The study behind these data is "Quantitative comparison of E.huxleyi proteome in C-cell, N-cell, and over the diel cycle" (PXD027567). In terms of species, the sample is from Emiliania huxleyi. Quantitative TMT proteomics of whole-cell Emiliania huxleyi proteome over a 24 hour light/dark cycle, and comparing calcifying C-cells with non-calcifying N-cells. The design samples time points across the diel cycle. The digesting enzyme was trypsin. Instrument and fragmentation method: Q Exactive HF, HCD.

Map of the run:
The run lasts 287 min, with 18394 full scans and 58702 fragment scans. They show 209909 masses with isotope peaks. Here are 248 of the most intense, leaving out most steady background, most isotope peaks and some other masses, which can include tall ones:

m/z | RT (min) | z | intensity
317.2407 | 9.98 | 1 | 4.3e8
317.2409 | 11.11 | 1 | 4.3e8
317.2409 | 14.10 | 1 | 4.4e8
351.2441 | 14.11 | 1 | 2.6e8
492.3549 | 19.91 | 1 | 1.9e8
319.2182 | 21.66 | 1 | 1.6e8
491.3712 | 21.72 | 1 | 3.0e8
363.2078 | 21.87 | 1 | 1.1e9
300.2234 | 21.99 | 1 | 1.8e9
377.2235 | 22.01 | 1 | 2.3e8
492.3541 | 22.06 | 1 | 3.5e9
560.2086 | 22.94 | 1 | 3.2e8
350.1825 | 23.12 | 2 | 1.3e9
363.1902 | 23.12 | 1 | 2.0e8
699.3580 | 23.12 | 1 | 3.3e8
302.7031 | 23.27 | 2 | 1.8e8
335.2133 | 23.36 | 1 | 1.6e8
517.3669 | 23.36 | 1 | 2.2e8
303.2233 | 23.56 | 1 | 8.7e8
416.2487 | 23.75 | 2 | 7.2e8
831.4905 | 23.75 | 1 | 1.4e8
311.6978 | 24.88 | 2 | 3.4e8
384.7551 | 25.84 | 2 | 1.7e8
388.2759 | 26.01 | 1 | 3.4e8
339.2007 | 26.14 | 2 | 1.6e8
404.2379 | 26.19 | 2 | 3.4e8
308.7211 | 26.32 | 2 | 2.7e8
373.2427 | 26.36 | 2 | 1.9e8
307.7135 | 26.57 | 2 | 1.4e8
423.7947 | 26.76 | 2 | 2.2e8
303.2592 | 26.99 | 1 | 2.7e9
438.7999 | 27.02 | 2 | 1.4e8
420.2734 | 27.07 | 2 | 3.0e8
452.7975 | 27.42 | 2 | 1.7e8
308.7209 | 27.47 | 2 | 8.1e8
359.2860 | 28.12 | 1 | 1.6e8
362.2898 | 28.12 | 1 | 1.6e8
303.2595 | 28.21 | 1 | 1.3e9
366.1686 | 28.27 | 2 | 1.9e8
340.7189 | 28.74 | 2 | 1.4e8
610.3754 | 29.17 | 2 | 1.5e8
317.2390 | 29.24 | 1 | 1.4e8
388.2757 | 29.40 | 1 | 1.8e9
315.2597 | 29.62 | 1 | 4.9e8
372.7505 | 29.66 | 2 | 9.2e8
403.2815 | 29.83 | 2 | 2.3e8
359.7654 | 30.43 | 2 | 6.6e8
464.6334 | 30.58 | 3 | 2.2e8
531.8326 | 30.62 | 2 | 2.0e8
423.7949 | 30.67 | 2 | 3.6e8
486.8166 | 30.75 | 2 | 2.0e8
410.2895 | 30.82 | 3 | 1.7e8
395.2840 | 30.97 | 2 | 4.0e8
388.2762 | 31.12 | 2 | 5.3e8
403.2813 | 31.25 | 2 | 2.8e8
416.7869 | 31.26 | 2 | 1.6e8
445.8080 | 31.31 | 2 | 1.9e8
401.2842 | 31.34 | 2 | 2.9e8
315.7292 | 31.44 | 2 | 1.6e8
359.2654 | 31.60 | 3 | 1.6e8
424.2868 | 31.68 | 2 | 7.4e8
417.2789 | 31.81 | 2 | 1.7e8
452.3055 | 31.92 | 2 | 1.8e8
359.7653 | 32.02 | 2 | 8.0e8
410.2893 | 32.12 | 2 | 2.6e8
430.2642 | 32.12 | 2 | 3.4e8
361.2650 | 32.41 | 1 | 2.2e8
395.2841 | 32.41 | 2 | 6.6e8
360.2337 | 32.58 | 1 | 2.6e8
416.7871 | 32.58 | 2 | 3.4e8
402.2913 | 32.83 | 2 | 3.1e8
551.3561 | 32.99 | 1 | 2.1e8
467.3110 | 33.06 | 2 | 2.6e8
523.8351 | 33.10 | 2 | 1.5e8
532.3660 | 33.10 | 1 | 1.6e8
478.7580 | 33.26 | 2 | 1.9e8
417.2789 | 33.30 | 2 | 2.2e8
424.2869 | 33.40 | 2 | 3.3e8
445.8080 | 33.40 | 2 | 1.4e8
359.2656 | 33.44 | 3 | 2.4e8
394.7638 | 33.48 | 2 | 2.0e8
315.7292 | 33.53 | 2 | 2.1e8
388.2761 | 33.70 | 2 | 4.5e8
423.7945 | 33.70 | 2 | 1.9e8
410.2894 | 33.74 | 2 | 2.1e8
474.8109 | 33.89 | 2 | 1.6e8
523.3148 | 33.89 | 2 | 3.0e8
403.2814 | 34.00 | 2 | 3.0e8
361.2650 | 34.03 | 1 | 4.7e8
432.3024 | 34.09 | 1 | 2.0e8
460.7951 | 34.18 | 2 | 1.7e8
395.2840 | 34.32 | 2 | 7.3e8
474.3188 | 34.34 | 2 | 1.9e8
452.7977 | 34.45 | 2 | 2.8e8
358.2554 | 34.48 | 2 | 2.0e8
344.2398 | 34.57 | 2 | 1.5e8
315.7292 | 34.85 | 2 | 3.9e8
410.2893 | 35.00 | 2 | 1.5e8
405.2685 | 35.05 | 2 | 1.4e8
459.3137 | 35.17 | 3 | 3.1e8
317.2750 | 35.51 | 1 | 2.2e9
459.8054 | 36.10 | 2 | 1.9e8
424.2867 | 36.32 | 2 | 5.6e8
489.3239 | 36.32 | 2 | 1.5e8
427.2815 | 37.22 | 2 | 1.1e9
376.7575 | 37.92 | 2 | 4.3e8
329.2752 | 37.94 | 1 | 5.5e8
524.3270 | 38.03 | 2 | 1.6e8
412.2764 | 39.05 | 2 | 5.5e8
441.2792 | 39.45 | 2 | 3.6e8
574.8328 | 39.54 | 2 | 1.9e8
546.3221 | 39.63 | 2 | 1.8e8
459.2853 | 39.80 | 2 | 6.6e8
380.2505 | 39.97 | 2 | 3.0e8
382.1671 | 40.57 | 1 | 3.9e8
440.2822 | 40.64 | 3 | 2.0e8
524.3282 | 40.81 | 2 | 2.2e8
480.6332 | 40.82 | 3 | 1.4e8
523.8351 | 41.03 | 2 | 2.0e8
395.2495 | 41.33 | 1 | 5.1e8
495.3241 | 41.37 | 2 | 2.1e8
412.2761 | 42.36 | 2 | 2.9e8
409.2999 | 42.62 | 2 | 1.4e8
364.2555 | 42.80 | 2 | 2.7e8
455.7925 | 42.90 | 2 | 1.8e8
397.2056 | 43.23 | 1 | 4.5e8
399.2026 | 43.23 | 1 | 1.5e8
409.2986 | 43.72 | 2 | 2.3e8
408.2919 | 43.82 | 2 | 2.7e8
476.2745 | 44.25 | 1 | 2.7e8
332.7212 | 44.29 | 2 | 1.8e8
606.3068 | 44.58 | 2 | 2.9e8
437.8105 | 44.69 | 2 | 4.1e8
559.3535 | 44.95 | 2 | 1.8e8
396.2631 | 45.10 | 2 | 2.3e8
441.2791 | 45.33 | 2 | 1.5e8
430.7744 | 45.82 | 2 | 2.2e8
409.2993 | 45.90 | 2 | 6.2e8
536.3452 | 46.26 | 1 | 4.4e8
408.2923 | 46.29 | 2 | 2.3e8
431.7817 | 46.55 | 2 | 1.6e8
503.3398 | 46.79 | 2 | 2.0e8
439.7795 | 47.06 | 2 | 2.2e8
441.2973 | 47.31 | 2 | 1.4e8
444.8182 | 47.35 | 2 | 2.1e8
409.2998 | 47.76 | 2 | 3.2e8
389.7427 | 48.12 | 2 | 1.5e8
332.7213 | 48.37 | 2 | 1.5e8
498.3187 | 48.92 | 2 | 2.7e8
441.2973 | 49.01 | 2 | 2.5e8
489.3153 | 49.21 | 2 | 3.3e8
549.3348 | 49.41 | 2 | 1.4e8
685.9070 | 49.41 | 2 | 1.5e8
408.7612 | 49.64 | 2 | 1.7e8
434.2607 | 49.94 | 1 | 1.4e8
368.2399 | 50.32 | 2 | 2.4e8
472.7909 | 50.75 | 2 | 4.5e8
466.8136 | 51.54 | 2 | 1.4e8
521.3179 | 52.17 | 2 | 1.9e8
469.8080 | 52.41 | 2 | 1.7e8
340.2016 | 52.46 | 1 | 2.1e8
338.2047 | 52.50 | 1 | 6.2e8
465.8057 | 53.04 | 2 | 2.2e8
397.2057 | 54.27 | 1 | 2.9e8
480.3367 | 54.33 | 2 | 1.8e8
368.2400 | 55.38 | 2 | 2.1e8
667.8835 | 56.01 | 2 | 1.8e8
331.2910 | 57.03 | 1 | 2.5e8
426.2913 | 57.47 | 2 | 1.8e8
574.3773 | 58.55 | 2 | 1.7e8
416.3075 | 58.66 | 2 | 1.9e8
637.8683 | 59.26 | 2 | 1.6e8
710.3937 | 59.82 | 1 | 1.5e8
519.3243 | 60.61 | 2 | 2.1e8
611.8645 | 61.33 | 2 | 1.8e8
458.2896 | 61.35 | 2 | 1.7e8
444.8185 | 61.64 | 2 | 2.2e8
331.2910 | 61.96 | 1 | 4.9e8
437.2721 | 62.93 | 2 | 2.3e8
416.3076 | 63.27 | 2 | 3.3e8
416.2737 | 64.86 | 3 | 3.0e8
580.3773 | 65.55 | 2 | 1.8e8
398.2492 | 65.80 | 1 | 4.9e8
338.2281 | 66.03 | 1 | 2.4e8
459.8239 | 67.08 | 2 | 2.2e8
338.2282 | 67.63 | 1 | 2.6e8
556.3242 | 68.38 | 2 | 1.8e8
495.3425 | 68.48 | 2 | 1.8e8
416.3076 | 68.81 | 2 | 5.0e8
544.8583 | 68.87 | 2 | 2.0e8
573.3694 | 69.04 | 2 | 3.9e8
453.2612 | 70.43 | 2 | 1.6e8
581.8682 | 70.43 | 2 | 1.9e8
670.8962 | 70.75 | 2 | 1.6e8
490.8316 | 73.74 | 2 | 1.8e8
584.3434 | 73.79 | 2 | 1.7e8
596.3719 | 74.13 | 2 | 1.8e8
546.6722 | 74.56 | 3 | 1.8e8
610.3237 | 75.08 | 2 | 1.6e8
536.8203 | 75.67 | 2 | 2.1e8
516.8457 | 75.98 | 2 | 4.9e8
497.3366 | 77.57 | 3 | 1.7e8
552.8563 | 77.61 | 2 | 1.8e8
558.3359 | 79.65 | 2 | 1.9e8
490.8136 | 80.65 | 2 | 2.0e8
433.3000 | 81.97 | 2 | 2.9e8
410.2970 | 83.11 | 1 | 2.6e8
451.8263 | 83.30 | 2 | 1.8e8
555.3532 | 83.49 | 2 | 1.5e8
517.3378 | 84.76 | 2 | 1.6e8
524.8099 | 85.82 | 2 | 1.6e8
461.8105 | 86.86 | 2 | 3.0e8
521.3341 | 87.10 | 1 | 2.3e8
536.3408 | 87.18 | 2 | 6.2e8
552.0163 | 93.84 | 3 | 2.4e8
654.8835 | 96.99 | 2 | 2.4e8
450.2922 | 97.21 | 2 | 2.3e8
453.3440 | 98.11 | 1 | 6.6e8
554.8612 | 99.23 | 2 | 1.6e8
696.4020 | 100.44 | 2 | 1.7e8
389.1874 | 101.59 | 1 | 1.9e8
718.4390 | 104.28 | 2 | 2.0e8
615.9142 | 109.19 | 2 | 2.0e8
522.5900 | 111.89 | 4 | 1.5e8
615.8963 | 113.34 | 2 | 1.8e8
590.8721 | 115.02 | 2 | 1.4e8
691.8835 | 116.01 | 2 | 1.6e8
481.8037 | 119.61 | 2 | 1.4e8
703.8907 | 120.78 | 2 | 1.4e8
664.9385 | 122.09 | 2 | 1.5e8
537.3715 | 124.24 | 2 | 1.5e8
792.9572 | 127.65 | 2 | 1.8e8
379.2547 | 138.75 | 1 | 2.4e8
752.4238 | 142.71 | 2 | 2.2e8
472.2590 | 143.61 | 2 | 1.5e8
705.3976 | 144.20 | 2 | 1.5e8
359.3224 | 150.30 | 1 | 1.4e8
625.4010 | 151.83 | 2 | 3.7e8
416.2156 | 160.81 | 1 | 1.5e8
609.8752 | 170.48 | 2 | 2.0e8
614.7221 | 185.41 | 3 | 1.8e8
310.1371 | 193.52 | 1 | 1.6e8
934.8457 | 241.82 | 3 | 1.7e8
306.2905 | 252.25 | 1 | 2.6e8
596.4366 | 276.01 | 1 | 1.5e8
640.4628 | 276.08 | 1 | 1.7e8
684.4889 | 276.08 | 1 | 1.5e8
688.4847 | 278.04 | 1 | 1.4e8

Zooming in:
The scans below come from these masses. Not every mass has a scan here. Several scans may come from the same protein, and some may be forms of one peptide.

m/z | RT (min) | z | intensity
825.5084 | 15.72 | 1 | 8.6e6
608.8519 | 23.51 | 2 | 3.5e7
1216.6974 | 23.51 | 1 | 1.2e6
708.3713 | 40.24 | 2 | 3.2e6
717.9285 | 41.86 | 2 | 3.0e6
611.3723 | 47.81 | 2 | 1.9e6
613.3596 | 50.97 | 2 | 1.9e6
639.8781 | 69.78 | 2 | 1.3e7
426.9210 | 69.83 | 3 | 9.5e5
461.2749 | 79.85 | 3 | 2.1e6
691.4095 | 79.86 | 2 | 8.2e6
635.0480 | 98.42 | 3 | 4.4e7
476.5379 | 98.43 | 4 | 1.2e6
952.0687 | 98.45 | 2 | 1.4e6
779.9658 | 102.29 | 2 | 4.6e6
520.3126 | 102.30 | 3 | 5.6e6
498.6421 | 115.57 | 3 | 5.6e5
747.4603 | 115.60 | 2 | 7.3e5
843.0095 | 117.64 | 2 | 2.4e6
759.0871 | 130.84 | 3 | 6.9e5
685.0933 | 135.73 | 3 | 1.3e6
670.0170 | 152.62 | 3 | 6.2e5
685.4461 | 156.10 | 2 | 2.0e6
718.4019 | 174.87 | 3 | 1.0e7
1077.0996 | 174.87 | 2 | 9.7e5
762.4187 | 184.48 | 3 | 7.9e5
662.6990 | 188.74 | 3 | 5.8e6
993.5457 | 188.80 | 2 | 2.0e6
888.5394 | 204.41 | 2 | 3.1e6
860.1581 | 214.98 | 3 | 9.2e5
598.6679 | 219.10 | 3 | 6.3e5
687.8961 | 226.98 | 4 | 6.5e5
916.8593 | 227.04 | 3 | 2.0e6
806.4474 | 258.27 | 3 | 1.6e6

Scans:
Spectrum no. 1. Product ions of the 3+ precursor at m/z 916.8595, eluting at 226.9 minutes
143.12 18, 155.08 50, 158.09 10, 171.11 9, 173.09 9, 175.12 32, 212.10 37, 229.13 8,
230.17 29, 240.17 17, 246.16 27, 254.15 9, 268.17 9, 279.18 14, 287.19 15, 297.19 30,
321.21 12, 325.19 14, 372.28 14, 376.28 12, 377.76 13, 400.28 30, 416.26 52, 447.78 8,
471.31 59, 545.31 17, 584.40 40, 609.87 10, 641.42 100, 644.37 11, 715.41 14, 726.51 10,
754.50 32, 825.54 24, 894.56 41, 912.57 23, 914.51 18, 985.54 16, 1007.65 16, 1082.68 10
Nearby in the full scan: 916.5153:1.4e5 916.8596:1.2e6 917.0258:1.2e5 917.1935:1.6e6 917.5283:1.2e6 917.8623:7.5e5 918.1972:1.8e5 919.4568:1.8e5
Suggested sequence: [+229.1629]-GLAIGLASIGPGIGQGTAAAQAVEGLAR [99%]
Identified fragments:
- 641.42: b5
- 471.31: b3
- 416.26: y4
- 155.08: internal-GP
- 894.56: b8-H2O
- 584.40: b4
- 212.10: internal-GPG
- 175.12: y1
- 754.50: b6
- 400.28: b2
- 230.17: tag ion
- 246.16: y2
- 825.54: b7
- 912.57: b8
- 143.12: internal-IG-CO
- 914.51: y9
- 545.31: y5
- 985.54: y10
- 1007.65: b9-H2O
- 287.19: b1
- 372.28: a2
- 325.19: internal-IGPG
- 715.41: y7
- 644.37: y6
- 158.09: y1-NH3
- 1082.68: b10
- 726.51: a6
- 171.11: internal-IG
- 173.09: internal-TA
- 268.17: internal-IGP
- 229.13: y2-NH3

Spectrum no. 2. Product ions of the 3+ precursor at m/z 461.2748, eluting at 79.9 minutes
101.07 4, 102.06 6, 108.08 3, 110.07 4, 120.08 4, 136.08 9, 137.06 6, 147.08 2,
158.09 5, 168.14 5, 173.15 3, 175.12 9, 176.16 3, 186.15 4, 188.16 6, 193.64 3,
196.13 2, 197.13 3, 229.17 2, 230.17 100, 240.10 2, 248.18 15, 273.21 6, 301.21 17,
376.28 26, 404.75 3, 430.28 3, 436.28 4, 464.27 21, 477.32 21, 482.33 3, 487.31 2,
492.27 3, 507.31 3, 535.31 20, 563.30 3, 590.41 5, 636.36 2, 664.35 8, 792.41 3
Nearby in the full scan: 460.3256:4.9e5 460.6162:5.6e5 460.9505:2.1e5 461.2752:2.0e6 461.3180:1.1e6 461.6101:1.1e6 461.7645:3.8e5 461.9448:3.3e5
Suggested sequence: [+229.1629]-AYAEQLTK[+229.1629] [99%]
Identified fragments:
- 230.17: tag ion
- 376.28: y1
- 464.27: b2
- 477.32: y2
- 535.31: b3
- 301.21: b1
- 136.08: Imm-Y
- 664.35: b4
- 102.06: Imm-E
- 273.21: a1
- 590.41: y3
- 436.28: a2
- 101.07: Imm-Q
- 507.31: a3
- 792.41: b5
- 636.36: a4

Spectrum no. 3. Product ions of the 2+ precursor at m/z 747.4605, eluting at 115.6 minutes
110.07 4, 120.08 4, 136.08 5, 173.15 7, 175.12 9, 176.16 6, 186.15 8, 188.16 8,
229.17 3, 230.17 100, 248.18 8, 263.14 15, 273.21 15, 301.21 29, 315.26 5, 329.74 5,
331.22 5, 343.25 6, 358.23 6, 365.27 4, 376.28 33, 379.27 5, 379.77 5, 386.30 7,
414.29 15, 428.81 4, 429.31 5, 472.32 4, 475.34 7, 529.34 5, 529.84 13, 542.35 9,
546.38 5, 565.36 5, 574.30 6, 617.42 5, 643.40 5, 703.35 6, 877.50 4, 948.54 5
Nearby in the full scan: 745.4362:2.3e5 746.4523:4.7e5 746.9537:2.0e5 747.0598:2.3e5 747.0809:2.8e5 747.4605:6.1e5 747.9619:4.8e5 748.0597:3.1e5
Suggested sequence: [+229.1629]-AIQTYAAAVK[+229.1629] [99%]
Identified fragments:
- 230.17: tag ion
- 376.28: y1
- 301.21: b1
- 414.29: b2
- 273.21: a1
- 542.35: b3
- 475.34: y2
- 386.30: a2
- 643.40: b4
- 617.42: y4
- 136.08: Imm-Y
- 546.38: y3
- 948.54: b7
- 877.50: b6

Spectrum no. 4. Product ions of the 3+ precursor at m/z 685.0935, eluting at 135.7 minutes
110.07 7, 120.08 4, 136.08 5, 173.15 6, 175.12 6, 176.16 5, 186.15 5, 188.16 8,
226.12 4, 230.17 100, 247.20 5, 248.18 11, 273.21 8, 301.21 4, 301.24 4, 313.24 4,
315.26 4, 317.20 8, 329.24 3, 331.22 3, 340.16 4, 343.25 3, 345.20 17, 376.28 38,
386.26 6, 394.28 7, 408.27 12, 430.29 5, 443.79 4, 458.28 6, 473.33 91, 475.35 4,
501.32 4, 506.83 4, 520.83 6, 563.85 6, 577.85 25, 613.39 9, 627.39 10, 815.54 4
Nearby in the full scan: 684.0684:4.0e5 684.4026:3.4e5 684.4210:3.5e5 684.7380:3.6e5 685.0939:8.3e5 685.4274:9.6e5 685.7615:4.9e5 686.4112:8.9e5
Suggested sequence: [+229.1629]-DLK[+229.1629]PQNVLVDPK[+229.1629] [99%]
Identified fragments:
- 230.17: tag ion
- 473.33: y2
- 376.28: y1
- 577.85: b6²⁺
- 345.20: b1
- 408.27: b3²⁺
- 627.39: b7²⁺
- 317.20: a1
- 458.28: b2
- 520.83: b5²⁺
- 430.29: a2
- 815.54: b3
- 226.12: internal-PQ
- 340.16: internal-PQN

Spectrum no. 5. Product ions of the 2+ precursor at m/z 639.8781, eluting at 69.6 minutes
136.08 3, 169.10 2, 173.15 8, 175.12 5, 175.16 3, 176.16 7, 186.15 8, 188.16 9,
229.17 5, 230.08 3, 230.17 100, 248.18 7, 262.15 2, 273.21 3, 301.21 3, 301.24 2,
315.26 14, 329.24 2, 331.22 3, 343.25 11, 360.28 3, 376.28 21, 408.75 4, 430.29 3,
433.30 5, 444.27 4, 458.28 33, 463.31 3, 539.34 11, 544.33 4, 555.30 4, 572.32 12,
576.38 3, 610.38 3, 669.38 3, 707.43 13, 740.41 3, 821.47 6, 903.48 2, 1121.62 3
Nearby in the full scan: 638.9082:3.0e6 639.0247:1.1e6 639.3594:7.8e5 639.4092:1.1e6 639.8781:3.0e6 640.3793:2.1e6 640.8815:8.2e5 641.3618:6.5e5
Suggested sequence: [+229.1629]-IDNPAYK[+229.1629] [99%]
Identified fragments:
- 230.17: tag ion
- 458.28: b2
- 376.28: y1
- 315.26: a1
- 707.43: y4
- 572.32: b3
- 539.34: y2
- 343.25: b1
- 821.47: y5
- 544.33: a3
- 555.30: b3-NH3
- 740.41: b5
- 430.29: a2
- 610.38: y3
- 136.08: Imm-Y
- 230.08: internal-DN
- 669.38: b4
- 169.10: internal-PA
- 903.48: b6

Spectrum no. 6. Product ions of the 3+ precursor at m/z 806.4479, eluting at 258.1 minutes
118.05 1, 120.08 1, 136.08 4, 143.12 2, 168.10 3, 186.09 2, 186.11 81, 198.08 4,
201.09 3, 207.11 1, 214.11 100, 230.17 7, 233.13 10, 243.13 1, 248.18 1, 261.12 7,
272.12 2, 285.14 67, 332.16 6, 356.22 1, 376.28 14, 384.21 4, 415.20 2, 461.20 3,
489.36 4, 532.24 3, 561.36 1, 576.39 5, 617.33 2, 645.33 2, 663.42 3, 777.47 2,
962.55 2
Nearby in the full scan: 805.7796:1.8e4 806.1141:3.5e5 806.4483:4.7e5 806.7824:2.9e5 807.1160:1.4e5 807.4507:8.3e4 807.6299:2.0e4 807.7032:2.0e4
Suggested sequence: no peptide assigned

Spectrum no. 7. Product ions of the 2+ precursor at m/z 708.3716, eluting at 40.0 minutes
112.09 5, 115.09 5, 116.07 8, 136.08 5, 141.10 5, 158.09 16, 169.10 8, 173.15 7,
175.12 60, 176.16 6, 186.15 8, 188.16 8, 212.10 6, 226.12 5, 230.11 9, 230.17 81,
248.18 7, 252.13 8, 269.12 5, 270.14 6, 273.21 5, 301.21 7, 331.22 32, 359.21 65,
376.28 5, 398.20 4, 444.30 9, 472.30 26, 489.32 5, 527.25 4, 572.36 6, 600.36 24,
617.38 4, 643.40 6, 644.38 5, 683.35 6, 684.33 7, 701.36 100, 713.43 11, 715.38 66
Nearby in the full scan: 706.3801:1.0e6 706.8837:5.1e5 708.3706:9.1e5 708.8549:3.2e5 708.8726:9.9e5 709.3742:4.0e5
Suggested sequence: [+229.1629]-ELQDPATQER [99%]
Identified fragments:
- 701.36: y6
- 230.17: tag ion
- 715.38: b4
- 359.21: b1
- 175.12: y1
- 331.22: a1
- 472.30: b2
- 600.36: b3
- 158.09: y1-NH3
- 230.11: internal-TQ
- 444.30: a2
- 169.10: internal-PA
- 252.13: internal-PAT-H2O
- 684.33: y6-NH3
- 572.36: a3
- 212.10: internal-TQ-H2O
- 270.14: internal-PAT
- 683.35: y6-H2O
- 112.09: Imm-R-NH3
- 141.10: internal-PA-CO
- 398.20: internal-PATQ
- 527.25: internal-PATQE

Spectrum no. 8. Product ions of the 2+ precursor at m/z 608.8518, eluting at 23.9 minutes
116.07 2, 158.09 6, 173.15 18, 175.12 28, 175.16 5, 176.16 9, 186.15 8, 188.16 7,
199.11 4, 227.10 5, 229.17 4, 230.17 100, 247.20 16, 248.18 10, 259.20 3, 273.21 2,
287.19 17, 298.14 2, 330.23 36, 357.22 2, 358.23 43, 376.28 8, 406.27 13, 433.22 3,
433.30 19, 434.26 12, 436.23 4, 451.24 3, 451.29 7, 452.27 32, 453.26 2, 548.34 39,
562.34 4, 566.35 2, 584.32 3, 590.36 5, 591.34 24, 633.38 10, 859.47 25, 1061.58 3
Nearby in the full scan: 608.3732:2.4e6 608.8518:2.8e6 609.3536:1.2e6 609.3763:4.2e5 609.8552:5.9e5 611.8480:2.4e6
Suggested sequence: [+229.1629]-QPEAEGK[+229.1629] [99%]
Identified fragments:
- 230.17: tag ion
- 358.23: b1
- 330.23: a1
- 859.47: y6
- 433.30: y2
- 633.38: y4
- 376.28: y1
- 562.34: y3
- 584.32: b3
- 298.14: internal-PEA

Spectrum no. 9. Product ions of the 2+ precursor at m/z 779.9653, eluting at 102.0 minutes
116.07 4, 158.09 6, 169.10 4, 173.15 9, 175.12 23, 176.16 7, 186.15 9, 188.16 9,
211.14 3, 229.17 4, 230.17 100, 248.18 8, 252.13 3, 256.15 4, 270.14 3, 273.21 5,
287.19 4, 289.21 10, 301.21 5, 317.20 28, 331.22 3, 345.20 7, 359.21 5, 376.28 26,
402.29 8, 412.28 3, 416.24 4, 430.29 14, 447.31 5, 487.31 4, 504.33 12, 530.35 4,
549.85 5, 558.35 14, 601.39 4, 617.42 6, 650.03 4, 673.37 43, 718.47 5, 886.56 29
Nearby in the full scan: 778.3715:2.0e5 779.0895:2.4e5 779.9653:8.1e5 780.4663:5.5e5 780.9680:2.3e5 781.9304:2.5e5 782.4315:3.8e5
Suggested sequence: [+229.1629]-SLQDPATLQK[+229.1629] [99%]
Identified fragments:
- 230.17: tag ion
- 673.37: b4
- 886.56: y6
- 317.20: b1
- 376.28: y1
- 430.29: b2
- 558.35: b3
- 504.33: y2
- 289.21: a1
- 402.29: a2
- 617.42: y3
- 718.47: y4
- 530.35: a3
- 487.31: y2-NH3
- 169.10: internal-PA
- 270.14: internal-PAT
- 252.13: internal-PAT-H2O
- 412.28: b2-H2O

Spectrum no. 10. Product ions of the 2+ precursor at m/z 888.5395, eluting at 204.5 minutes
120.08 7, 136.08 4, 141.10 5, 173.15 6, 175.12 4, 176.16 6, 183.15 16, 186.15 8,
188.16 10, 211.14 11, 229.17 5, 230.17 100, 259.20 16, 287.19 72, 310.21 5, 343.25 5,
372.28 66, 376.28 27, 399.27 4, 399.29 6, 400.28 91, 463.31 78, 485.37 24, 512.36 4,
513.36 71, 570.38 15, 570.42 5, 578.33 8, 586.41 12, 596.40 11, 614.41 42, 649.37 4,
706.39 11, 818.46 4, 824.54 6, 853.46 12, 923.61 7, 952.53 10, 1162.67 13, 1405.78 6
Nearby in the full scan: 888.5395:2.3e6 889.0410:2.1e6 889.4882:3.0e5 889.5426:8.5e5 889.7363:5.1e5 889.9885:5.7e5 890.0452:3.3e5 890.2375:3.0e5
Suggested sequence: unknown

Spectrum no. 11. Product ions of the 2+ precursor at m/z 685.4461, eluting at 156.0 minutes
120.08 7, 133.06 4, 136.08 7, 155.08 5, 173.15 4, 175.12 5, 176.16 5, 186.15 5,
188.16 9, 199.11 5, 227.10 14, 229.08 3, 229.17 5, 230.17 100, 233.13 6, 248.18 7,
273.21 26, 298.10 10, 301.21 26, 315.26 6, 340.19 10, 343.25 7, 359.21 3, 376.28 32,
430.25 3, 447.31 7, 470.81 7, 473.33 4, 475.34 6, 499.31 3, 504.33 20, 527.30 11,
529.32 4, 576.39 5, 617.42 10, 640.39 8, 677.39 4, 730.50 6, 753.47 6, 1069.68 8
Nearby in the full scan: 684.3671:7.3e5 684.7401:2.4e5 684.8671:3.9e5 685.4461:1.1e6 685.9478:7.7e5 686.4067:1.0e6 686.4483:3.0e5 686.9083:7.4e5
Suggested sequence: [+229.1629]-APEILLGAK[+229.1629] [99%]
Identified fragments:
- 230.17: tag ion
- 376.28: y1
- 301.21: b1
- 273.21: a1
- 504.33: y3
- 527.30: b3
- 617.42: y4
- 340.19: internal-PEI
- 640.39: b4
- 1069.68: y8
- 447.31: y2
- 753.47: b5
- 730.50: y5
- 499.31: a3

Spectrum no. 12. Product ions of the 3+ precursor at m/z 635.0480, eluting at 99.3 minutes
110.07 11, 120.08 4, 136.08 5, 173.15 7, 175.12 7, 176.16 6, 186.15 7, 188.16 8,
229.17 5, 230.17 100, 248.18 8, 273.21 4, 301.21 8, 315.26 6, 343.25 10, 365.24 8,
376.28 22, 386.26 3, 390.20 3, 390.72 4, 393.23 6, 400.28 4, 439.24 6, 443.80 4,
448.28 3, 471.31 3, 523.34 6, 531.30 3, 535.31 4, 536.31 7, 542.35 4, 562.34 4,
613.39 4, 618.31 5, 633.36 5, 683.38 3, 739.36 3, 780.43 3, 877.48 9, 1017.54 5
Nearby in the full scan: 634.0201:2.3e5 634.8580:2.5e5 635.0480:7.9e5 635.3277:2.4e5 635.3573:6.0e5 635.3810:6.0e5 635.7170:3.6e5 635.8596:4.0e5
Suggested sequence: [+229.1629]-LWK[+229.1629]PTQEGEK[+229.1629] [90%]
Identified fragments:
- 230.17: tag ion
- 376.28: y1
- 343.25: b1
- 315.26: a1
- 1017.54: y7
- 562.34: y3
- 443.80: b3²⁺

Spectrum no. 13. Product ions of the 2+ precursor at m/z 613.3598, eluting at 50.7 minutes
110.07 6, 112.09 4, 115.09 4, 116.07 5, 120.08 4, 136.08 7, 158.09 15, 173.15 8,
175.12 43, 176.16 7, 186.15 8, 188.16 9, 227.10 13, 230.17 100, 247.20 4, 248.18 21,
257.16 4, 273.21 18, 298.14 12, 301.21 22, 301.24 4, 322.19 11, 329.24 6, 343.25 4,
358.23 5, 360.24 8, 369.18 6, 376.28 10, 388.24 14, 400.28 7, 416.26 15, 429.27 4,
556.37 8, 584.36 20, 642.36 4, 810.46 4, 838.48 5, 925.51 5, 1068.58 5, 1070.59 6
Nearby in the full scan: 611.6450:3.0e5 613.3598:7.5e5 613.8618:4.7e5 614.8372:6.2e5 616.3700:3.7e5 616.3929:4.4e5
Suggested sequence: [+229.1629]-ASPVPEAAVR [99%]
Identified fragments:
- 230.17: tag ion
- 175.12: y1
- 301.21: b1
- 584.36: b4
- 273.21: a1
- 416.26: y4
- 158.09: y1-NH3
- 388.24: b2
- 298.14: internal-PEA
- 360.24: a2
- 556.37: a4
- 369.18: internal-PEAA
- 838.48: y8
- 925.51: y9
- 257.16: y2-NH3
- 112.09: Imm-R-NH3
- 810.46: b6
- 642.36: y6

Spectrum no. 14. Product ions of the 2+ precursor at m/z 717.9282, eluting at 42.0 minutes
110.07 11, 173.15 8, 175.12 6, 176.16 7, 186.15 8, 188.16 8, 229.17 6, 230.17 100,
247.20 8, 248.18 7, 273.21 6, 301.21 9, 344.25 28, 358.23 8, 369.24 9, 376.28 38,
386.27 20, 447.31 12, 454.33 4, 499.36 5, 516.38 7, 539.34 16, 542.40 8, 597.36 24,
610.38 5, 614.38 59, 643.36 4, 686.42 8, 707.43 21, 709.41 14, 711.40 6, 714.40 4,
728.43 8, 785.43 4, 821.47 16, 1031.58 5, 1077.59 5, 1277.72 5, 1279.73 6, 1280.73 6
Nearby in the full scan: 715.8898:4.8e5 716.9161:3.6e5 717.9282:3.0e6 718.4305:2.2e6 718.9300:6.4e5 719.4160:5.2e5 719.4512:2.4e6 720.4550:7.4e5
Against scan 5, the neutral mass is about 156.10 Da heavier. The peaks in common include that scan's y1, y2, y3, y4 and y5. Moved by the same mass: scan 5's b1 to 499.36 (b2 here), b2 to 614.38 (b3 here), b3 to 728.43 (b4 here).
Suggested sequence: [+229.1629]-RIDNPAYK[+229.1629] [99%]
Identified fragments:
- 230.17: tag ion
- 614.38: b3
- 376.28: y1
- 597.36: b3-NH3
- 707.43: y4
- 386.27: b1
- 821.47: y5
- 539.34: y2
- 709.41: p-NH3²⁺
- 728.43: b4
- 711.40: b4-NH3
- 610.38: y3
- 499.36: b2

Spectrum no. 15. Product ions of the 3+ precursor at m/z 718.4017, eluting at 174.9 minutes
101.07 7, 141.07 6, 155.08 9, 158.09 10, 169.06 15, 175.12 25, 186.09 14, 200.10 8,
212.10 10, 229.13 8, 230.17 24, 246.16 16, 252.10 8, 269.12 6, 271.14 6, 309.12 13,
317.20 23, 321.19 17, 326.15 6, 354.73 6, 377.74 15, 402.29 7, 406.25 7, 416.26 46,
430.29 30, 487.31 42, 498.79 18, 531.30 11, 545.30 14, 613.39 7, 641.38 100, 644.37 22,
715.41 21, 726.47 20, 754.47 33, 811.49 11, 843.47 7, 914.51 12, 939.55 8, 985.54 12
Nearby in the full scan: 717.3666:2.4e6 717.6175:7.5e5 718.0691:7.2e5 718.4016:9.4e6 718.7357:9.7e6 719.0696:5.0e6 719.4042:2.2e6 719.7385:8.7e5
Compared with scan 1, this peptide measures about 595.37 Da lighter. Shared peaks include scan 1's y1, y2, y4, y5, y6, y7, y9 and y10. Moved by the same mass: scan 1's b8 to 317.20 (b1 here), b10 to 487.31 (b3 here).
Suggested sequence: [+229.1629]-SIGPGIGQGTAAAQAVEGLAR [99%]
Identified fragments:
- 641.38: b5
- 416.26: y4
- 487.31: b3
- 754.47: b6
- 430.29: b2
- 175.12: y1
- 230.17: tag ion
- 317.20: b1
- 644.37: y6
- 715.41: y7
- 726.47: a6
- 246.16: y2
- 545.30: y5
- 186.09: internal-GQ
- 985.54: y10
- 914.51: y9
- 811.49: b7
- 212.10: internal-GPG
- 158.09: y1-NH3
- 155.08: internal-GP
- 200.10: internal-AQ
- 229.13: y2-NH3
- 939.55: b8
- 843.47: y8
- 613.39: a5
- 402.29: a2
- 101.07: Imm-Q
- 271.14: internal-AAQ

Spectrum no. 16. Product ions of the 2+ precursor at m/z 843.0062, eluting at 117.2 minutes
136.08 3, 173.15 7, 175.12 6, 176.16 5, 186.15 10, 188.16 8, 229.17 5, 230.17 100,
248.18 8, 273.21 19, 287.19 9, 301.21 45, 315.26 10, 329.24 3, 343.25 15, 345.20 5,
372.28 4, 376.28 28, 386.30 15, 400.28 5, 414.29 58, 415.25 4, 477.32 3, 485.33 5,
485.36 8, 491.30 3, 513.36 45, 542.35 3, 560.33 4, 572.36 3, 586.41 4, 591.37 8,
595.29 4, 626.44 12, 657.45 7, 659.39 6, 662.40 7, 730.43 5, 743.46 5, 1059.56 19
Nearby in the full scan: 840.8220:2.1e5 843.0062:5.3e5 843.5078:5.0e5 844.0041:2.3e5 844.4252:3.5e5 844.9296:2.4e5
Suggested sequence: [+229.1629]-AIVLPGNEAGGTK[+229.1629] [99%]
Identified fragments:
- 230.17: tag ion
- 414.29: b2
- 513.36: b3
- 301.21: b1
- 376.28: y1
- 1059.56: y9
- 273.21: a1
- 386.30: a2
- 626.44: b4
- 485.36: a3
- 591.37: y4
- 662.40: y5
- 477.32: y2
Looks chimeric with: [+229.1629]-LAASPATADAPIK[+229.1629], 2+, precursor 842.51. Ions: b3 485.33, b4 572.36, y3 586.41, y4 657.45

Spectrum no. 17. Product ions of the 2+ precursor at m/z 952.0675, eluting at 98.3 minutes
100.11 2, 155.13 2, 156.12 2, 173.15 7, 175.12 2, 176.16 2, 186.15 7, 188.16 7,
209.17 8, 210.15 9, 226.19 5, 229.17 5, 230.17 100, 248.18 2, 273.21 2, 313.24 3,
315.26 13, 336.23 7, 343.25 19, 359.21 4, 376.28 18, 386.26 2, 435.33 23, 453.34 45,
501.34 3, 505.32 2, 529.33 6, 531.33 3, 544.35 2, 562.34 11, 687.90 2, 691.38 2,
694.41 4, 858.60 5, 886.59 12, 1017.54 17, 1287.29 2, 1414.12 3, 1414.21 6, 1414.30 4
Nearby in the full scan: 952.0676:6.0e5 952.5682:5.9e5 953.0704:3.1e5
Same neutral mass as scan 12, at another charge. Recurring here: that scan's b1, y1, y3 and y7.
Suggested sequence: [+229.1629]-LWK[+229.1629]PTQEGEK[+229.1629] [99%]
Identified fragments:
- 230.17: tag ion
- 343.25: b1
- 376.28: y1
- 1017.54: y7
- 315.26: a1
- 886.59: b3
- 562.34: y3
- 529.33: b2
- 858.60: a3
- 501.34: a2
- 687.90: y8²⁺
- 505.32: y2
- 691.38: y4

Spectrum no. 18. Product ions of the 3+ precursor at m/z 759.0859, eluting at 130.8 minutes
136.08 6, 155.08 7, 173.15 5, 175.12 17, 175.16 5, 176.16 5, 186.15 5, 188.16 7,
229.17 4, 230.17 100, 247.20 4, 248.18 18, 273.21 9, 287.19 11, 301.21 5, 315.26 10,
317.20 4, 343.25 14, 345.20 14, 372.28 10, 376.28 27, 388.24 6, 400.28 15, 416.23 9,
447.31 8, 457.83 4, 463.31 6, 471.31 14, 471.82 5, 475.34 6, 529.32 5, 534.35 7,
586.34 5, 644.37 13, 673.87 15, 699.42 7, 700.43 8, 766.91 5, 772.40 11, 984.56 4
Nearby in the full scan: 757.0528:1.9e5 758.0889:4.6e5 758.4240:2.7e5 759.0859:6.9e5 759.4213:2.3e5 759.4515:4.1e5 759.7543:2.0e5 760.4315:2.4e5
Suggested sequence: [+229.1629]-IK[+229.1629]LEC[+57.0215]EDEGVPGTTLR [90%]
Identified fragments:
- 230.17: tag ion
- 175.12: y1
- 673.87: b7²⁺
- 343.25: b1
- 644.37: y6
- 315.26: a1
- 463.31: b4-NH3²⁺
- 471.82: b4²⁺
- 766.91: b9²⁺

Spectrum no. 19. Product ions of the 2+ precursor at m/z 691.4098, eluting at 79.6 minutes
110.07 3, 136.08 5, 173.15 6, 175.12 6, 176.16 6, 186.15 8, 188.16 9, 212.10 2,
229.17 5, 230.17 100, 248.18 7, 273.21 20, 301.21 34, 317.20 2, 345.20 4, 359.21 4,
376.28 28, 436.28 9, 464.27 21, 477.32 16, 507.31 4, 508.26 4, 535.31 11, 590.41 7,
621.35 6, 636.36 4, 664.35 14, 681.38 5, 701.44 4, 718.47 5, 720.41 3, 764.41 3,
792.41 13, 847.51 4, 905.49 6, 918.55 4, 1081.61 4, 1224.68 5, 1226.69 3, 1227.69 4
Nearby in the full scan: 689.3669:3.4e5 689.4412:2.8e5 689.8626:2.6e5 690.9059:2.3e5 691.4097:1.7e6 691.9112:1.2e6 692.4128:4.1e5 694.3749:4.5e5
Same neutral mass as scan 2, at another charge and at about the same time. Recurring here: scan 2's b1, b2, b3, b4, b5, y1, y2 and y3.
Suggested sequence: [+229.1629]-AYAEQLTK[+229.1629] [99%]
Identified fragments:
- 230.17: tag ion
- 301.21: b1
- 376.28: y1
- 464.27: b2
- 273.21: a1
- 477.32: y2
- 664.35: b4
- 792.41: b5
- 535.31: b3
- 436.28: a2
- 590.41: y3
- 905.49: b6
- 136.08: Imm-Y
- 718.47: y4
- 636.36: a4
- 918.55: y6
- 701.44: y4-NH3
- 847.51: y5
- 1081.61: y7
- 507.31: a3
- 764.41: a5

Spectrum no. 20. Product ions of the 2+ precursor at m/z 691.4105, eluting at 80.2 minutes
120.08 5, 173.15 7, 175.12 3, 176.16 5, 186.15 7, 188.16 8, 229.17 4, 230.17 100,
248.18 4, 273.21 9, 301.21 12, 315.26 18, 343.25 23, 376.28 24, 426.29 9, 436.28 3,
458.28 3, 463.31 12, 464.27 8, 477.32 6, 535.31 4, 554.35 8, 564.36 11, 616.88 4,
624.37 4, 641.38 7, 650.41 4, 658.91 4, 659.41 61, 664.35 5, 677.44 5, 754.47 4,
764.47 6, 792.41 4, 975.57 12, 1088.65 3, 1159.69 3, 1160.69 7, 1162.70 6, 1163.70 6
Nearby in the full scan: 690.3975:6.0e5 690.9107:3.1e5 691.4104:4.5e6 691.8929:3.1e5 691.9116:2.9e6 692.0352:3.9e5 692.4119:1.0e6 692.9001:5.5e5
Same precursor as scan 19. The peaks in common include that scan's b1, b2, b3, b4, b5, y1 and y2.
Suggested sequence: [+229.1629]-AYAEQLTK[+229.1629] [95%]
Identified fragments:
- 230.17: tag ion
- 376.28: y1
- 301.21: b1
- 273.21: a1
- 464.27: b2
- 477.32: y2
- 664.35: b4
- 792.41: b5
- 535.31: b3
- 436.28: a2

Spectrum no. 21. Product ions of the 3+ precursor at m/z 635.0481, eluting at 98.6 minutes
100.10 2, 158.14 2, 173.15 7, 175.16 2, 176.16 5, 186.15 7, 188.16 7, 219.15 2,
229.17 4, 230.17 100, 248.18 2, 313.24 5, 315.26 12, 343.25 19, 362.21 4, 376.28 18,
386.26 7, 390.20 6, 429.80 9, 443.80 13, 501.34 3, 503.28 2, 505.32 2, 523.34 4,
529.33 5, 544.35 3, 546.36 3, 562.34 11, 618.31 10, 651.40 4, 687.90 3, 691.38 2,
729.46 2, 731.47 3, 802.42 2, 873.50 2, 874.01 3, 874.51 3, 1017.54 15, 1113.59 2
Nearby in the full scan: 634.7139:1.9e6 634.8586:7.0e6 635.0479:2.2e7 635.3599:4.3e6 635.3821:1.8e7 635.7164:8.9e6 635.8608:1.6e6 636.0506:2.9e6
Same precursor as scan 12. The peaks in common include scan 12's b1, b3²⁺, y1, y3 and y7.
Suggested sequence: [+229.1629]-LWK[+229.1629]PTQEGEK[+229.1629] [99%]
Identified fragments:
- 230.17: tag ion
- 343.25: b1
- 376.28: y1
- 1017.54: y7
- 443.80: b3²⁺
- 315.26: a1
- 562.34: y3
- 529.33: b2
- 501.34: a2
- 687.90: y8²⁺
- 505.32: y2
- 691.38: y4
- 802.42: y5-NH3

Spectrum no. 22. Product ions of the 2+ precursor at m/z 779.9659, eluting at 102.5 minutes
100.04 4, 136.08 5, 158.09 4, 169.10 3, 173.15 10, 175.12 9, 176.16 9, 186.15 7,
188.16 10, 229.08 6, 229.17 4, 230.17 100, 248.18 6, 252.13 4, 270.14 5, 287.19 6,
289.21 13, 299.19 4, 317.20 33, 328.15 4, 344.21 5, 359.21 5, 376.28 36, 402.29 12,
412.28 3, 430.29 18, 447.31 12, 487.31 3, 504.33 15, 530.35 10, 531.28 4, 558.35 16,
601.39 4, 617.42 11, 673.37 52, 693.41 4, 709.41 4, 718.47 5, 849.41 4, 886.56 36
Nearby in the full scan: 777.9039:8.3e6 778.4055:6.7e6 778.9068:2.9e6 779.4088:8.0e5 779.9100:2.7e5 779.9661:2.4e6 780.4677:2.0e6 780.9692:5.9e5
Same precursor as scan 9. Recurring here: scan 9's b2, b3, b4, y1, y2, y3, y4 and y6.
Suggested sequence: [+229.1629]-SLQDPATLQK[+229.1629] [99%]
Identified fragments:
- 230.17: tag ion
- 673.37: b4
- 376.28: y1
- 886.56: y6
- 317.20: b1
- 430.29: b2
- 558.35: b3
- 504.33: y2
- 289.21: a1
- 402.29: a2
- 617.42: y3
- 530.35: a3
- 270.14: internal-PAT
- 718.47: y4
- 252.13: internal-PAT-H2O
- 487.31: y2-NH3
- 169.10: internal-PA
- 412.28: b2-H2O

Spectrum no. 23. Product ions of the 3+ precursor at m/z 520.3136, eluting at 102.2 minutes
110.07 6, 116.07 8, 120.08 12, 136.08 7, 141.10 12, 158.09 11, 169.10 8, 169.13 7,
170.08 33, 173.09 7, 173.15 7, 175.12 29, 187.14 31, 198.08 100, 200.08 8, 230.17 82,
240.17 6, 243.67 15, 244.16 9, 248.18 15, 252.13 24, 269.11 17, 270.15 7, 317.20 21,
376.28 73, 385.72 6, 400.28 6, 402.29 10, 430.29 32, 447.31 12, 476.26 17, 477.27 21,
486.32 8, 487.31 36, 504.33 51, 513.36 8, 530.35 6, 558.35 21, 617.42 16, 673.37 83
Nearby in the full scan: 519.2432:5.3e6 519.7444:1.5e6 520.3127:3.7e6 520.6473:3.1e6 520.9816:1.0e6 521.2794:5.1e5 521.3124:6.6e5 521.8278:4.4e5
Same neutral mass as scan 22, in a different charge state and at about the same time. Recurring here: scan 22's b1, b2, b3, b4, y1, y2 and y3.
Suggested sequence: [+229.1629]-SLQDPATLQK[+229.1629] [99%]
Identified fragments:
- 673.37: b4
- 230.17: tag ion
- 376.28: y1
- 504.33: y2
- 487.31: y2-NH3
- 430.29: b2
- 252.13: internal-PAT-H2O
- 317.20: b1
- 558.35: b3
- 617.42: y3
- 141.10: internal-PA-CO
- 402.29: a2
- 244.16: y2-NH3²⁺
- 169.10: internal-PA
- 486.32: y2-H2O
- 270.15: internal-PAT
- 173.09: internal-AT
- 530.35: a3

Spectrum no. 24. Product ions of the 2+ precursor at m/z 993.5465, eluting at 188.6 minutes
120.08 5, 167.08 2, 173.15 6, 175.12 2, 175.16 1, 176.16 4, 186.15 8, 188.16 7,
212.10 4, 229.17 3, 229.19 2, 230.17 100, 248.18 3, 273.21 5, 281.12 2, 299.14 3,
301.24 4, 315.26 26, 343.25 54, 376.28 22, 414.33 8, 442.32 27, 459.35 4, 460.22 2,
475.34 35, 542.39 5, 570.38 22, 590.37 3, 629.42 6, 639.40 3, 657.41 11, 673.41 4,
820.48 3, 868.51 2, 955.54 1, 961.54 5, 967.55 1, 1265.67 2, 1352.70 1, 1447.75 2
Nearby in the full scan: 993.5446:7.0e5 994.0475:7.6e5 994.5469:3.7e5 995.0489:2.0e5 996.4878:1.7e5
Suggested sequence: [+229.1629]-LVQSPNSFFM[+15.9949]DVK[+229.1629] [99%]
Identified fragments:
- 230.17: tag ion
- 343.25: b1
- 475.34: y2
- 442.32: b2
- 315.26: a1
- 376.28: y1
- 570.38: b3
- 657.41: b4
- 414.33: a2
- 629.42: a4
- 542.39: a3
- 961.54: p-CH4SO²⁺
- 120.08: Imm-F
- 673.41: y4-CH4SO
- 212.10: internal-PN
- 590.37: y3
- 820.48: y5-CH4SO
- 299.14: internal-SPN
- 639.40: b4-H2O
- 1265.67: y9-CH4SO
- 281.12: internal-SPN-H2O
- 868.51: b6
- 1447.75: b11-CH4SO
- 955.54: b7
- 1352.70: y10-CH4SO
- 967.55: y6-CH4SO

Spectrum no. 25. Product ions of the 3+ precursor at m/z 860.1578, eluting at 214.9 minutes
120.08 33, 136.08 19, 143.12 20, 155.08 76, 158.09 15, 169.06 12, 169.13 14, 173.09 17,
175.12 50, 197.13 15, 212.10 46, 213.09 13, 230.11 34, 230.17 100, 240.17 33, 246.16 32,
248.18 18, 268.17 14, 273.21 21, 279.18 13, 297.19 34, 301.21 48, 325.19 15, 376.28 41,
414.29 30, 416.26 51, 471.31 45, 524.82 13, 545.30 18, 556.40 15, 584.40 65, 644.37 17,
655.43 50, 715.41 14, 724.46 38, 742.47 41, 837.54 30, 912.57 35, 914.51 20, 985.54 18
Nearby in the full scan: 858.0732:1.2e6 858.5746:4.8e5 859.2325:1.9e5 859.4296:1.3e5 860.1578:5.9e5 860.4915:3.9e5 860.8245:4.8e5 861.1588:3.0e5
Relative to scan 1, the neutral mass is about 170.11 Da lighter. Recurring here: scan 1's y1, y2, y4, y5, y6, y7, y9 and y10. Shifted by that mass: that scan's b3 to 301.21 (b1 here), b4 to 414.29 (b2 here), b5 to 471.31 (b3 here), b6 to 584.40 (b4 here), b7 to 655.43 (b5 here).
Suggested sequence: [+229.1629]-AIGLASIGPGIGQGTAAAQAVEGLAR [99%]
Identified fragments:
- 230.17: tag ion
- 155.08: internal-GP
- 584.40: b4
- 416.26: y4
- 655.43: b5
- 175.12: y1
- 301.21: b1
- 212.10: internal-GPG
- 471.31: b3
- 742.47: b6
- 724.46: b6-H2O
- 912.57: b8
- 230.11: internal-GTA
- 246.16: y2
- 414.29: b2
- 837.54: b7-H2O
- 273.21: a1
- 914.51: y9
- 545.30: y5
- 985.54: y10
- 173.09: internal-TA
- 644.37: y6
- 556.40: a4
- 325.19: internal-IGPG
- 158.09: y1-NH3
- 268.17: internal-IGP
- 715.41: y7

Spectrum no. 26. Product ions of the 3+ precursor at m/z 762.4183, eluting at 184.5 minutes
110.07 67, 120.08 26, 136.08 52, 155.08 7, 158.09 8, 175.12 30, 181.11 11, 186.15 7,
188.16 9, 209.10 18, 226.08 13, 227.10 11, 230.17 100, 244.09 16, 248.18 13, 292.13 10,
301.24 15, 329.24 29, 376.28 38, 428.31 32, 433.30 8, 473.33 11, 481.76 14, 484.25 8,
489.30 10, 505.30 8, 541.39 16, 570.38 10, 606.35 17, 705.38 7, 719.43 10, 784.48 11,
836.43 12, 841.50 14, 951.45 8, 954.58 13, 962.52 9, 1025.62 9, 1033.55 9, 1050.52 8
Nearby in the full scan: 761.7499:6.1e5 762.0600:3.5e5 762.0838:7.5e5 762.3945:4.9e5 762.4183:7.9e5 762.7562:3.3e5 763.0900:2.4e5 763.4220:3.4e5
Suggested sequence: [+229.1629]-VVLQDGLAHAVDSNELAFR via the M+2 peak [99%]
Identified fragments:
- 230.17: tag ion
- 110.07: Imm-H
- 428.31: b2
- 175.12: y1
- 329.24: b1
- 120.08: Imm-F
- 209.10: internal-AH
- 541.39: b3
- 244.09: internal-QD
- 301.24: a1
- 841.50: b6
- 954.58: b7
- 836.43: y7
- 181.11: internal-AH-CO
- 784.48: b5
- 1025.62: b8
- 158.09: y1-NH3
- 1050.52: y9
- 951.45: y8

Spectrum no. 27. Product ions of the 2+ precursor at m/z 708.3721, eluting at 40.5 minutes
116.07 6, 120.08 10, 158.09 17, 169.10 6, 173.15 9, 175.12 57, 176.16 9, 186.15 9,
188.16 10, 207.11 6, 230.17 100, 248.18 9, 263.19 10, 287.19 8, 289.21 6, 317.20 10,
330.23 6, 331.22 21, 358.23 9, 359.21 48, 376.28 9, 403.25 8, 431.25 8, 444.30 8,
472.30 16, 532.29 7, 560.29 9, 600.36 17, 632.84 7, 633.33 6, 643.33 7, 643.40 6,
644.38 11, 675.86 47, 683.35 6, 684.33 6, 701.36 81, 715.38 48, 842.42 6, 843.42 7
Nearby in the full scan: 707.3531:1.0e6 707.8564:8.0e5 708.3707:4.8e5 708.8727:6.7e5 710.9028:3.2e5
The same precursor as scan 7. Recurring here: that scan's b1, b2, b3, b4, y1 and y6.
Suggested sequence: [+229.1629]-ELQDPATQER [98%]
Identified fragments:
- 230.17: tag ion
- 701.36: y6
- 175.12: y1
- 715.38: b4
- 359.21: b1
- 331.22: a1
- 158.09: y1-NH3
- 600.36: b3
- 472.30: b2
- 444.30: a2
- 684.33: y6-NH3
- 683.35: y6-H2O
- 169.10: internal-PA

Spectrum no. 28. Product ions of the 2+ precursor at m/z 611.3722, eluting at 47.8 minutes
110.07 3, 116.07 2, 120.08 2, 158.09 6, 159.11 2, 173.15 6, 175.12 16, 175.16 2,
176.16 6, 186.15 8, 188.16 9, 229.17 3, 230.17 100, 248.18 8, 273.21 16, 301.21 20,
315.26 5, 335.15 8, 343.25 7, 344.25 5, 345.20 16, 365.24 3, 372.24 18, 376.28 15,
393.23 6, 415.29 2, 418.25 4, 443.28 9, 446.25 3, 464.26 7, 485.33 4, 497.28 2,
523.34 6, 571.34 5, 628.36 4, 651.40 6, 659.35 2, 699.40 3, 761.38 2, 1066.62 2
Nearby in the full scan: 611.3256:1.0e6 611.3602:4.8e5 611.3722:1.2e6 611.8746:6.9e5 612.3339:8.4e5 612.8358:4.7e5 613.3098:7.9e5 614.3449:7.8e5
Suggested sequence: [+229.1629]-AAAQGAFK[+229.1629] [99%]
Identified fragments:
- 230.17: tag ion
- 301.21: b1
- 372.24: b2
- 273.21: a1
- 376.28: y1
- 443.28: b3
- 651.40: y4
- 523.34: y2
- 571.34: b4
- 344.25: a2
- 628.36: b5
- 699.40: b6
- 120.08: Imm-F
- 415.29: a3

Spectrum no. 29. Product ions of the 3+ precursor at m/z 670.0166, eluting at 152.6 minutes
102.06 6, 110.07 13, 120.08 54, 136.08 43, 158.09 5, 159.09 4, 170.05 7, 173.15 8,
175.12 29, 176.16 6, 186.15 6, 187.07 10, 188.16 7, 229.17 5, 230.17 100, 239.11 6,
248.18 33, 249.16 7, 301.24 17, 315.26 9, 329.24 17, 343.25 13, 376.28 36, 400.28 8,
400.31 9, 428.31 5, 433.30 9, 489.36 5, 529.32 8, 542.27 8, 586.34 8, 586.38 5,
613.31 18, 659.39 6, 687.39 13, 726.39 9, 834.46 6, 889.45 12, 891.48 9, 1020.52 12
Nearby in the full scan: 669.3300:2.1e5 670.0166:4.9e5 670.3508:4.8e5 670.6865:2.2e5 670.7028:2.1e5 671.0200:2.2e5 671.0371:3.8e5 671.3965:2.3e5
Suggested sequence: [+229.1629]-LGEGTFGEVYIATHER [99%]
Identified fragments:
- 230.17: tag ion
- 120.08: Imm-F
- 136.08: Imm-Y
- 175.12: y1
- 613.31: y5
- 687.39: b5
- 110.07: Imm-H
- 343.25: b1
- 889.45: y7
- 1020.52: b8
- 187.07: internal-GE
- 315.26: a1
- 726.39: y6
- 891.48: b7
- 529.32: b3
- 542.27: y4
- 400.28: b2
- 586.34: b4
- 239.11: internal-TH
- 659.39: a5
- 834.46: b6
- 102.06: Imm-E
- 158.09: y1-NH3

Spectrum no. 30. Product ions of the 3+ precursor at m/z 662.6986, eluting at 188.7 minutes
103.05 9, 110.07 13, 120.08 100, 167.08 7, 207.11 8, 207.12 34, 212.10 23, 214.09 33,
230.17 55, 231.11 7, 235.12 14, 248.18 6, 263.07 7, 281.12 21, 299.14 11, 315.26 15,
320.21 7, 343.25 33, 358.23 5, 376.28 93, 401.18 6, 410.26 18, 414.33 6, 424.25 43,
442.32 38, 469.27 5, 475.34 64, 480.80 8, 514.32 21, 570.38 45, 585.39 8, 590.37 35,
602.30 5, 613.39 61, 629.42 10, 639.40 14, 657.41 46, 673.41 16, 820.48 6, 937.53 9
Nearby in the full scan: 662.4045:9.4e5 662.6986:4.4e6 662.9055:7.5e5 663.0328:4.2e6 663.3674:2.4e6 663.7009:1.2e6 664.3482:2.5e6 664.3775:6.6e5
Same neutral mass as scan 24, in a different charge state and at about the same time. Shared peaks include scan 24's b1, b2, b3, b4, y1, y2 and y3.
Suggested sequence: [+229.1629]-LVQSPNSFFM[+15.9949]DVK[+229.1629] [99%]
Identified fragments:
- 120.08: Imm-F
- 376.28: y1
- 475.34: y2
- 230.17: tag ion
- 657.41: b4
- 570.38: b3
- 442.32: b2
- 590.37: y3
- 343.25: b1
- 212.10: internal-PN
- 281.12: internal-SPN-H2O
- 673.41: y4-CH4SO
- 315.26: a1
- 639.40: b4-H2O
- 299.14: internal-SPN
- 629.42: a4
- 937.53: b7-H2O
- 263.07: internal-M[+15.9949]D
- 820.48: y5-CH4SO
- 414.33: a2

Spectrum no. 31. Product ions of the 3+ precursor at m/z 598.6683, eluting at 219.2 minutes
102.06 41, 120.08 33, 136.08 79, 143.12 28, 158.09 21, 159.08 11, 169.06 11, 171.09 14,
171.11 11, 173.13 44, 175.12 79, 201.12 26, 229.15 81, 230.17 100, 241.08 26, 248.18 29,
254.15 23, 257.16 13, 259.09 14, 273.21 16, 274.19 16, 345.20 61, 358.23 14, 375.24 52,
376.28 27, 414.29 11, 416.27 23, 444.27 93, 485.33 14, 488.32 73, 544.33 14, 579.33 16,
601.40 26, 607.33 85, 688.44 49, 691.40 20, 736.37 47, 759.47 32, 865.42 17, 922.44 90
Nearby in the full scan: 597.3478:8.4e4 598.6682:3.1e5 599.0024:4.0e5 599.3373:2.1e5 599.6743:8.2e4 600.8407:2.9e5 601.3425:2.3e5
Suggested sequence: [+229.1629]-DVYEEGLASLLTVR [99%]
Identified fragments:
- 230.17: tag ion
- 444.27: b2
- 922.44: b6
- 607.33: b3
- 136.08: Imm-Y
- 175.12: y1
- 488.32: y4
- 345.20: b1
- 375.24: y3
- 688.44: y6
- 736.37: b4
- 173.13: internal-SL-CO
- 102.06: Imm-E
- 759.47: y7
- 143.12: internal-GL-CO
- 601.40: y5
- 201.12: internal-SL
- 241.08: internal-EE-H2O
- 416.27: a2
- 158.09: y1-NH3
- 865.42: b5
- 274.19: y2
- 579.33: a3
- 259.09: internal-EE
- 257.16: y2-NH3
- 171.11: internal-GL
- 159.08: internal-AS

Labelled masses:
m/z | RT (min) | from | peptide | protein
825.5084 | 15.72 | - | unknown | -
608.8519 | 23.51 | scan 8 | [+229.1629]-QPEAEGK[+229.1629] | atpH
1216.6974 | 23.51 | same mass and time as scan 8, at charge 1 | [+229.1629]-QPEAEGK[+229.1629] | atpH
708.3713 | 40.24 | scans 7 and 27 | [+229.1629]-ELQDPATQER | STI1 domain-containing protein (R1DLW2)
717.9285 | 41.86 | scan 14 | [+229.1629]-RIDNPAYK[+229.1629] | CRT-1
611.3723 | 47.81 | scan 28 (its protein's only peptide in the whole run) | [+229.1629]-AAAQGAFK[+229.1629] | Elongation factor G, mitochondrial (R1FRV7) (rests on one peptide)
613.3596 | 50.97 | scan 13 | [+229.1629]-ASPVPEAAVR | Suppressor of forked domain-containing protein (A0A7S3SWE3)
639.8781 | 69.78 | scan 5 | [+229.1629]-IDNPAYK[+229.1629] | CRT-1
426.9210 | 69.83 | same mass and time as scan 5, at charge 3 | [+229.1629]-IDNPAYK[+229.1629] | CRT-1
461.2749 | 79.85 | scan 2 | [+229.1629]-AYAEQLTK[+229.1629] | STI1 domain-containing protein (R1DLW2)
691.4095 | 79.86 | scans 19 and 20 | [+229.1629]-AYAEQLTK[+229.1629] | STI1 domain-containing protein (R1DLW2)
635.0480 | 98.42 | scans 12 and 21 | [+229.1629]-LWK[+229.1629]PTQEGEK[+229.1629] | CRT-1
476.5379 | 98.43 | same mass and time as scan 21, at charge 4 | [+229.1629]-LWK[+229.1629]PTQEGEK[+229.1629] | CRT-1
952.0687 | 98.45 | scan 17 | [+229.1629]-LWK[+229.1629]PTQEGEK[+229.1629] | CRT-1
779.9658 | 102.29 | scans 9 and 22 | [+229.1629]-SLQDPATLQK[+229.1629] | STI1 domain-containing protein (R1DLW2)
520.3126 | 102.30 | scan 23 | [+229.1629]-SLQDPATLQK[+229.1629] | STI1 domain-containing protein (R1DLW2)
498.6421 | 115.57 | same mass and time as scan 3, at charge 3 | [+229.1629]-AIQTYAAAVK[+229.1629] | Suppressor of forked domain-containing protein (A0A7S3SWE3)
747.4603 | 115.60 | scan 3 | [+229.1629]-AIQTYAAAVK[+229.1629] | Suppressor of forked domain-containing protein (A0A7S3SWE3)
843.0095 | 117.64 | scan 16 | [+229.1629]-AIVLPGNEAGGTK[+229.1629] | Suppressor of forked domain-containing protein (A0A7S3SWE3)
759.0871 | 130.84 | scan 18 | [+229.1629]-IK[+229.1629]LEC[+57.0215]EDEGVPGTTLR | cyclin-dependent kinase (R1DVY1)
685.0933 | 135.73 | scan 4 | [+229.1629]-DLK[+229.1629]PQNVLVDPK[+229.1629] | cyclin-dependent kinase (R1DVY1)
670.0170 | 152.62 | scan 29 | [+229.1629]-LGEGTFGEVYIATHER | cyclin-dependent kinase (R1DVY1)
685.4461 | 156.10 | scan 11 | [+229.1629]-APEILLGAK[+229.1629] | cyclin-dependent kinase (R1DVY1)
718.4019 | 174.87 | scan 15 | [+229.1629]-SIGPGIGQGTAAAQAVEGLAR | atpH
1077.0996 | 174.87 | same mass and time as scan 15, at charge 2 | [+229.1629]-SIGPGIGQGTAAAQAVEGLAR | atpH
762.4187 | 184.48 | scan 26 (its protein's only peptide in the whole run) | [+229.1629]-VVLQDGLAHAVDSNELAFR via the M+2 peak | Elongation factor G, mitochondrial (R1FRV7) (rests on one peptide)
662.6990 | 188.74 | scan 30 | [+229.1629]-LVQSPNSFFM[+15.9949]DVK[+229.1629] | 40S ribosomal protein S27 (R1D5M2)
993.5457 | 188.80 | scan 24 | [+229.1629]-LVQSPNSFFM[+15.9949]DVK[+229.1629] | 40S ribosomal protein S27 (R1D5M2)
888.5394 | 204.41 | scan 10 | unknown | -
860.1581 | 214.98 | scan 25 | [+229.1629]-AIGLASIGPGIGQGTAAAQAVEGLAR | atpH
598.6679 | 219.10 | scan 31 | [+229.1629]-DVYEEGLASLLTVR | Suppressor of forked domain-containing protein (A0A7S3SWE3)
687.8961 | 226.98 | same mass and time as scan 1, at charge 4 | [+229.1629]-GLAIGLASIGPGIGQGTAAAQAVEGLAR | atpH
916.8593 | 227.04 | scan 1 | [+229.1629]-GLAIGLASIGPGIGQGTAAAQAVEGLAR | atpH
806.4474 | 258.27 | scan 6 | unknown | -

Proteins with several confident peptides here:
- Scans 1, 8, 15 and 25: 4 peptides of ATP synthase subunit c, chloroplastic (atpH, Q4G3A1). These scans cover residues 14-48 of its 82 residues.
- Scans 2, 7, 9, 19, 20, 22, 23 and 27: 3 peptides of STI1 domain-containing protein (EMIHUDRAFT_431908, R1DLW2). These scans cover residues 108-117, 121-130 and 146-153 of its 209 residues.
- Scans 3, 13, 16 and 31: 4 peptides of Suppressor of forked domain-containing protein (EHUX00137_LOCUS27434, A0A7S3SWE3). These scans cover residues 164-173, 283-296, 399-408 and 770-782 of its 870 residues.
- Scans 4, 11, 18 and 29: 4 peptides of cyclin-dependent kinase (EMIHUDRAFT_433442, R1DVY1). These scans cover residues 17-32, 42-57, 135-146 and 179-187 of its 313 residues.
- Scans 5, 12, 14, 17 and 21: 3 peptides of Calreticulin (CRT-1, R1D6Y1). These scans cover residues 280-287 and 346-355 of its 397 residues.
- Scans 26 and 28: 2 peptides of Elongation factor G, mitochondrial (EMIHUDRAFT_429015, R1FRV7). These scans cover residues 630-656 of its 765 residues.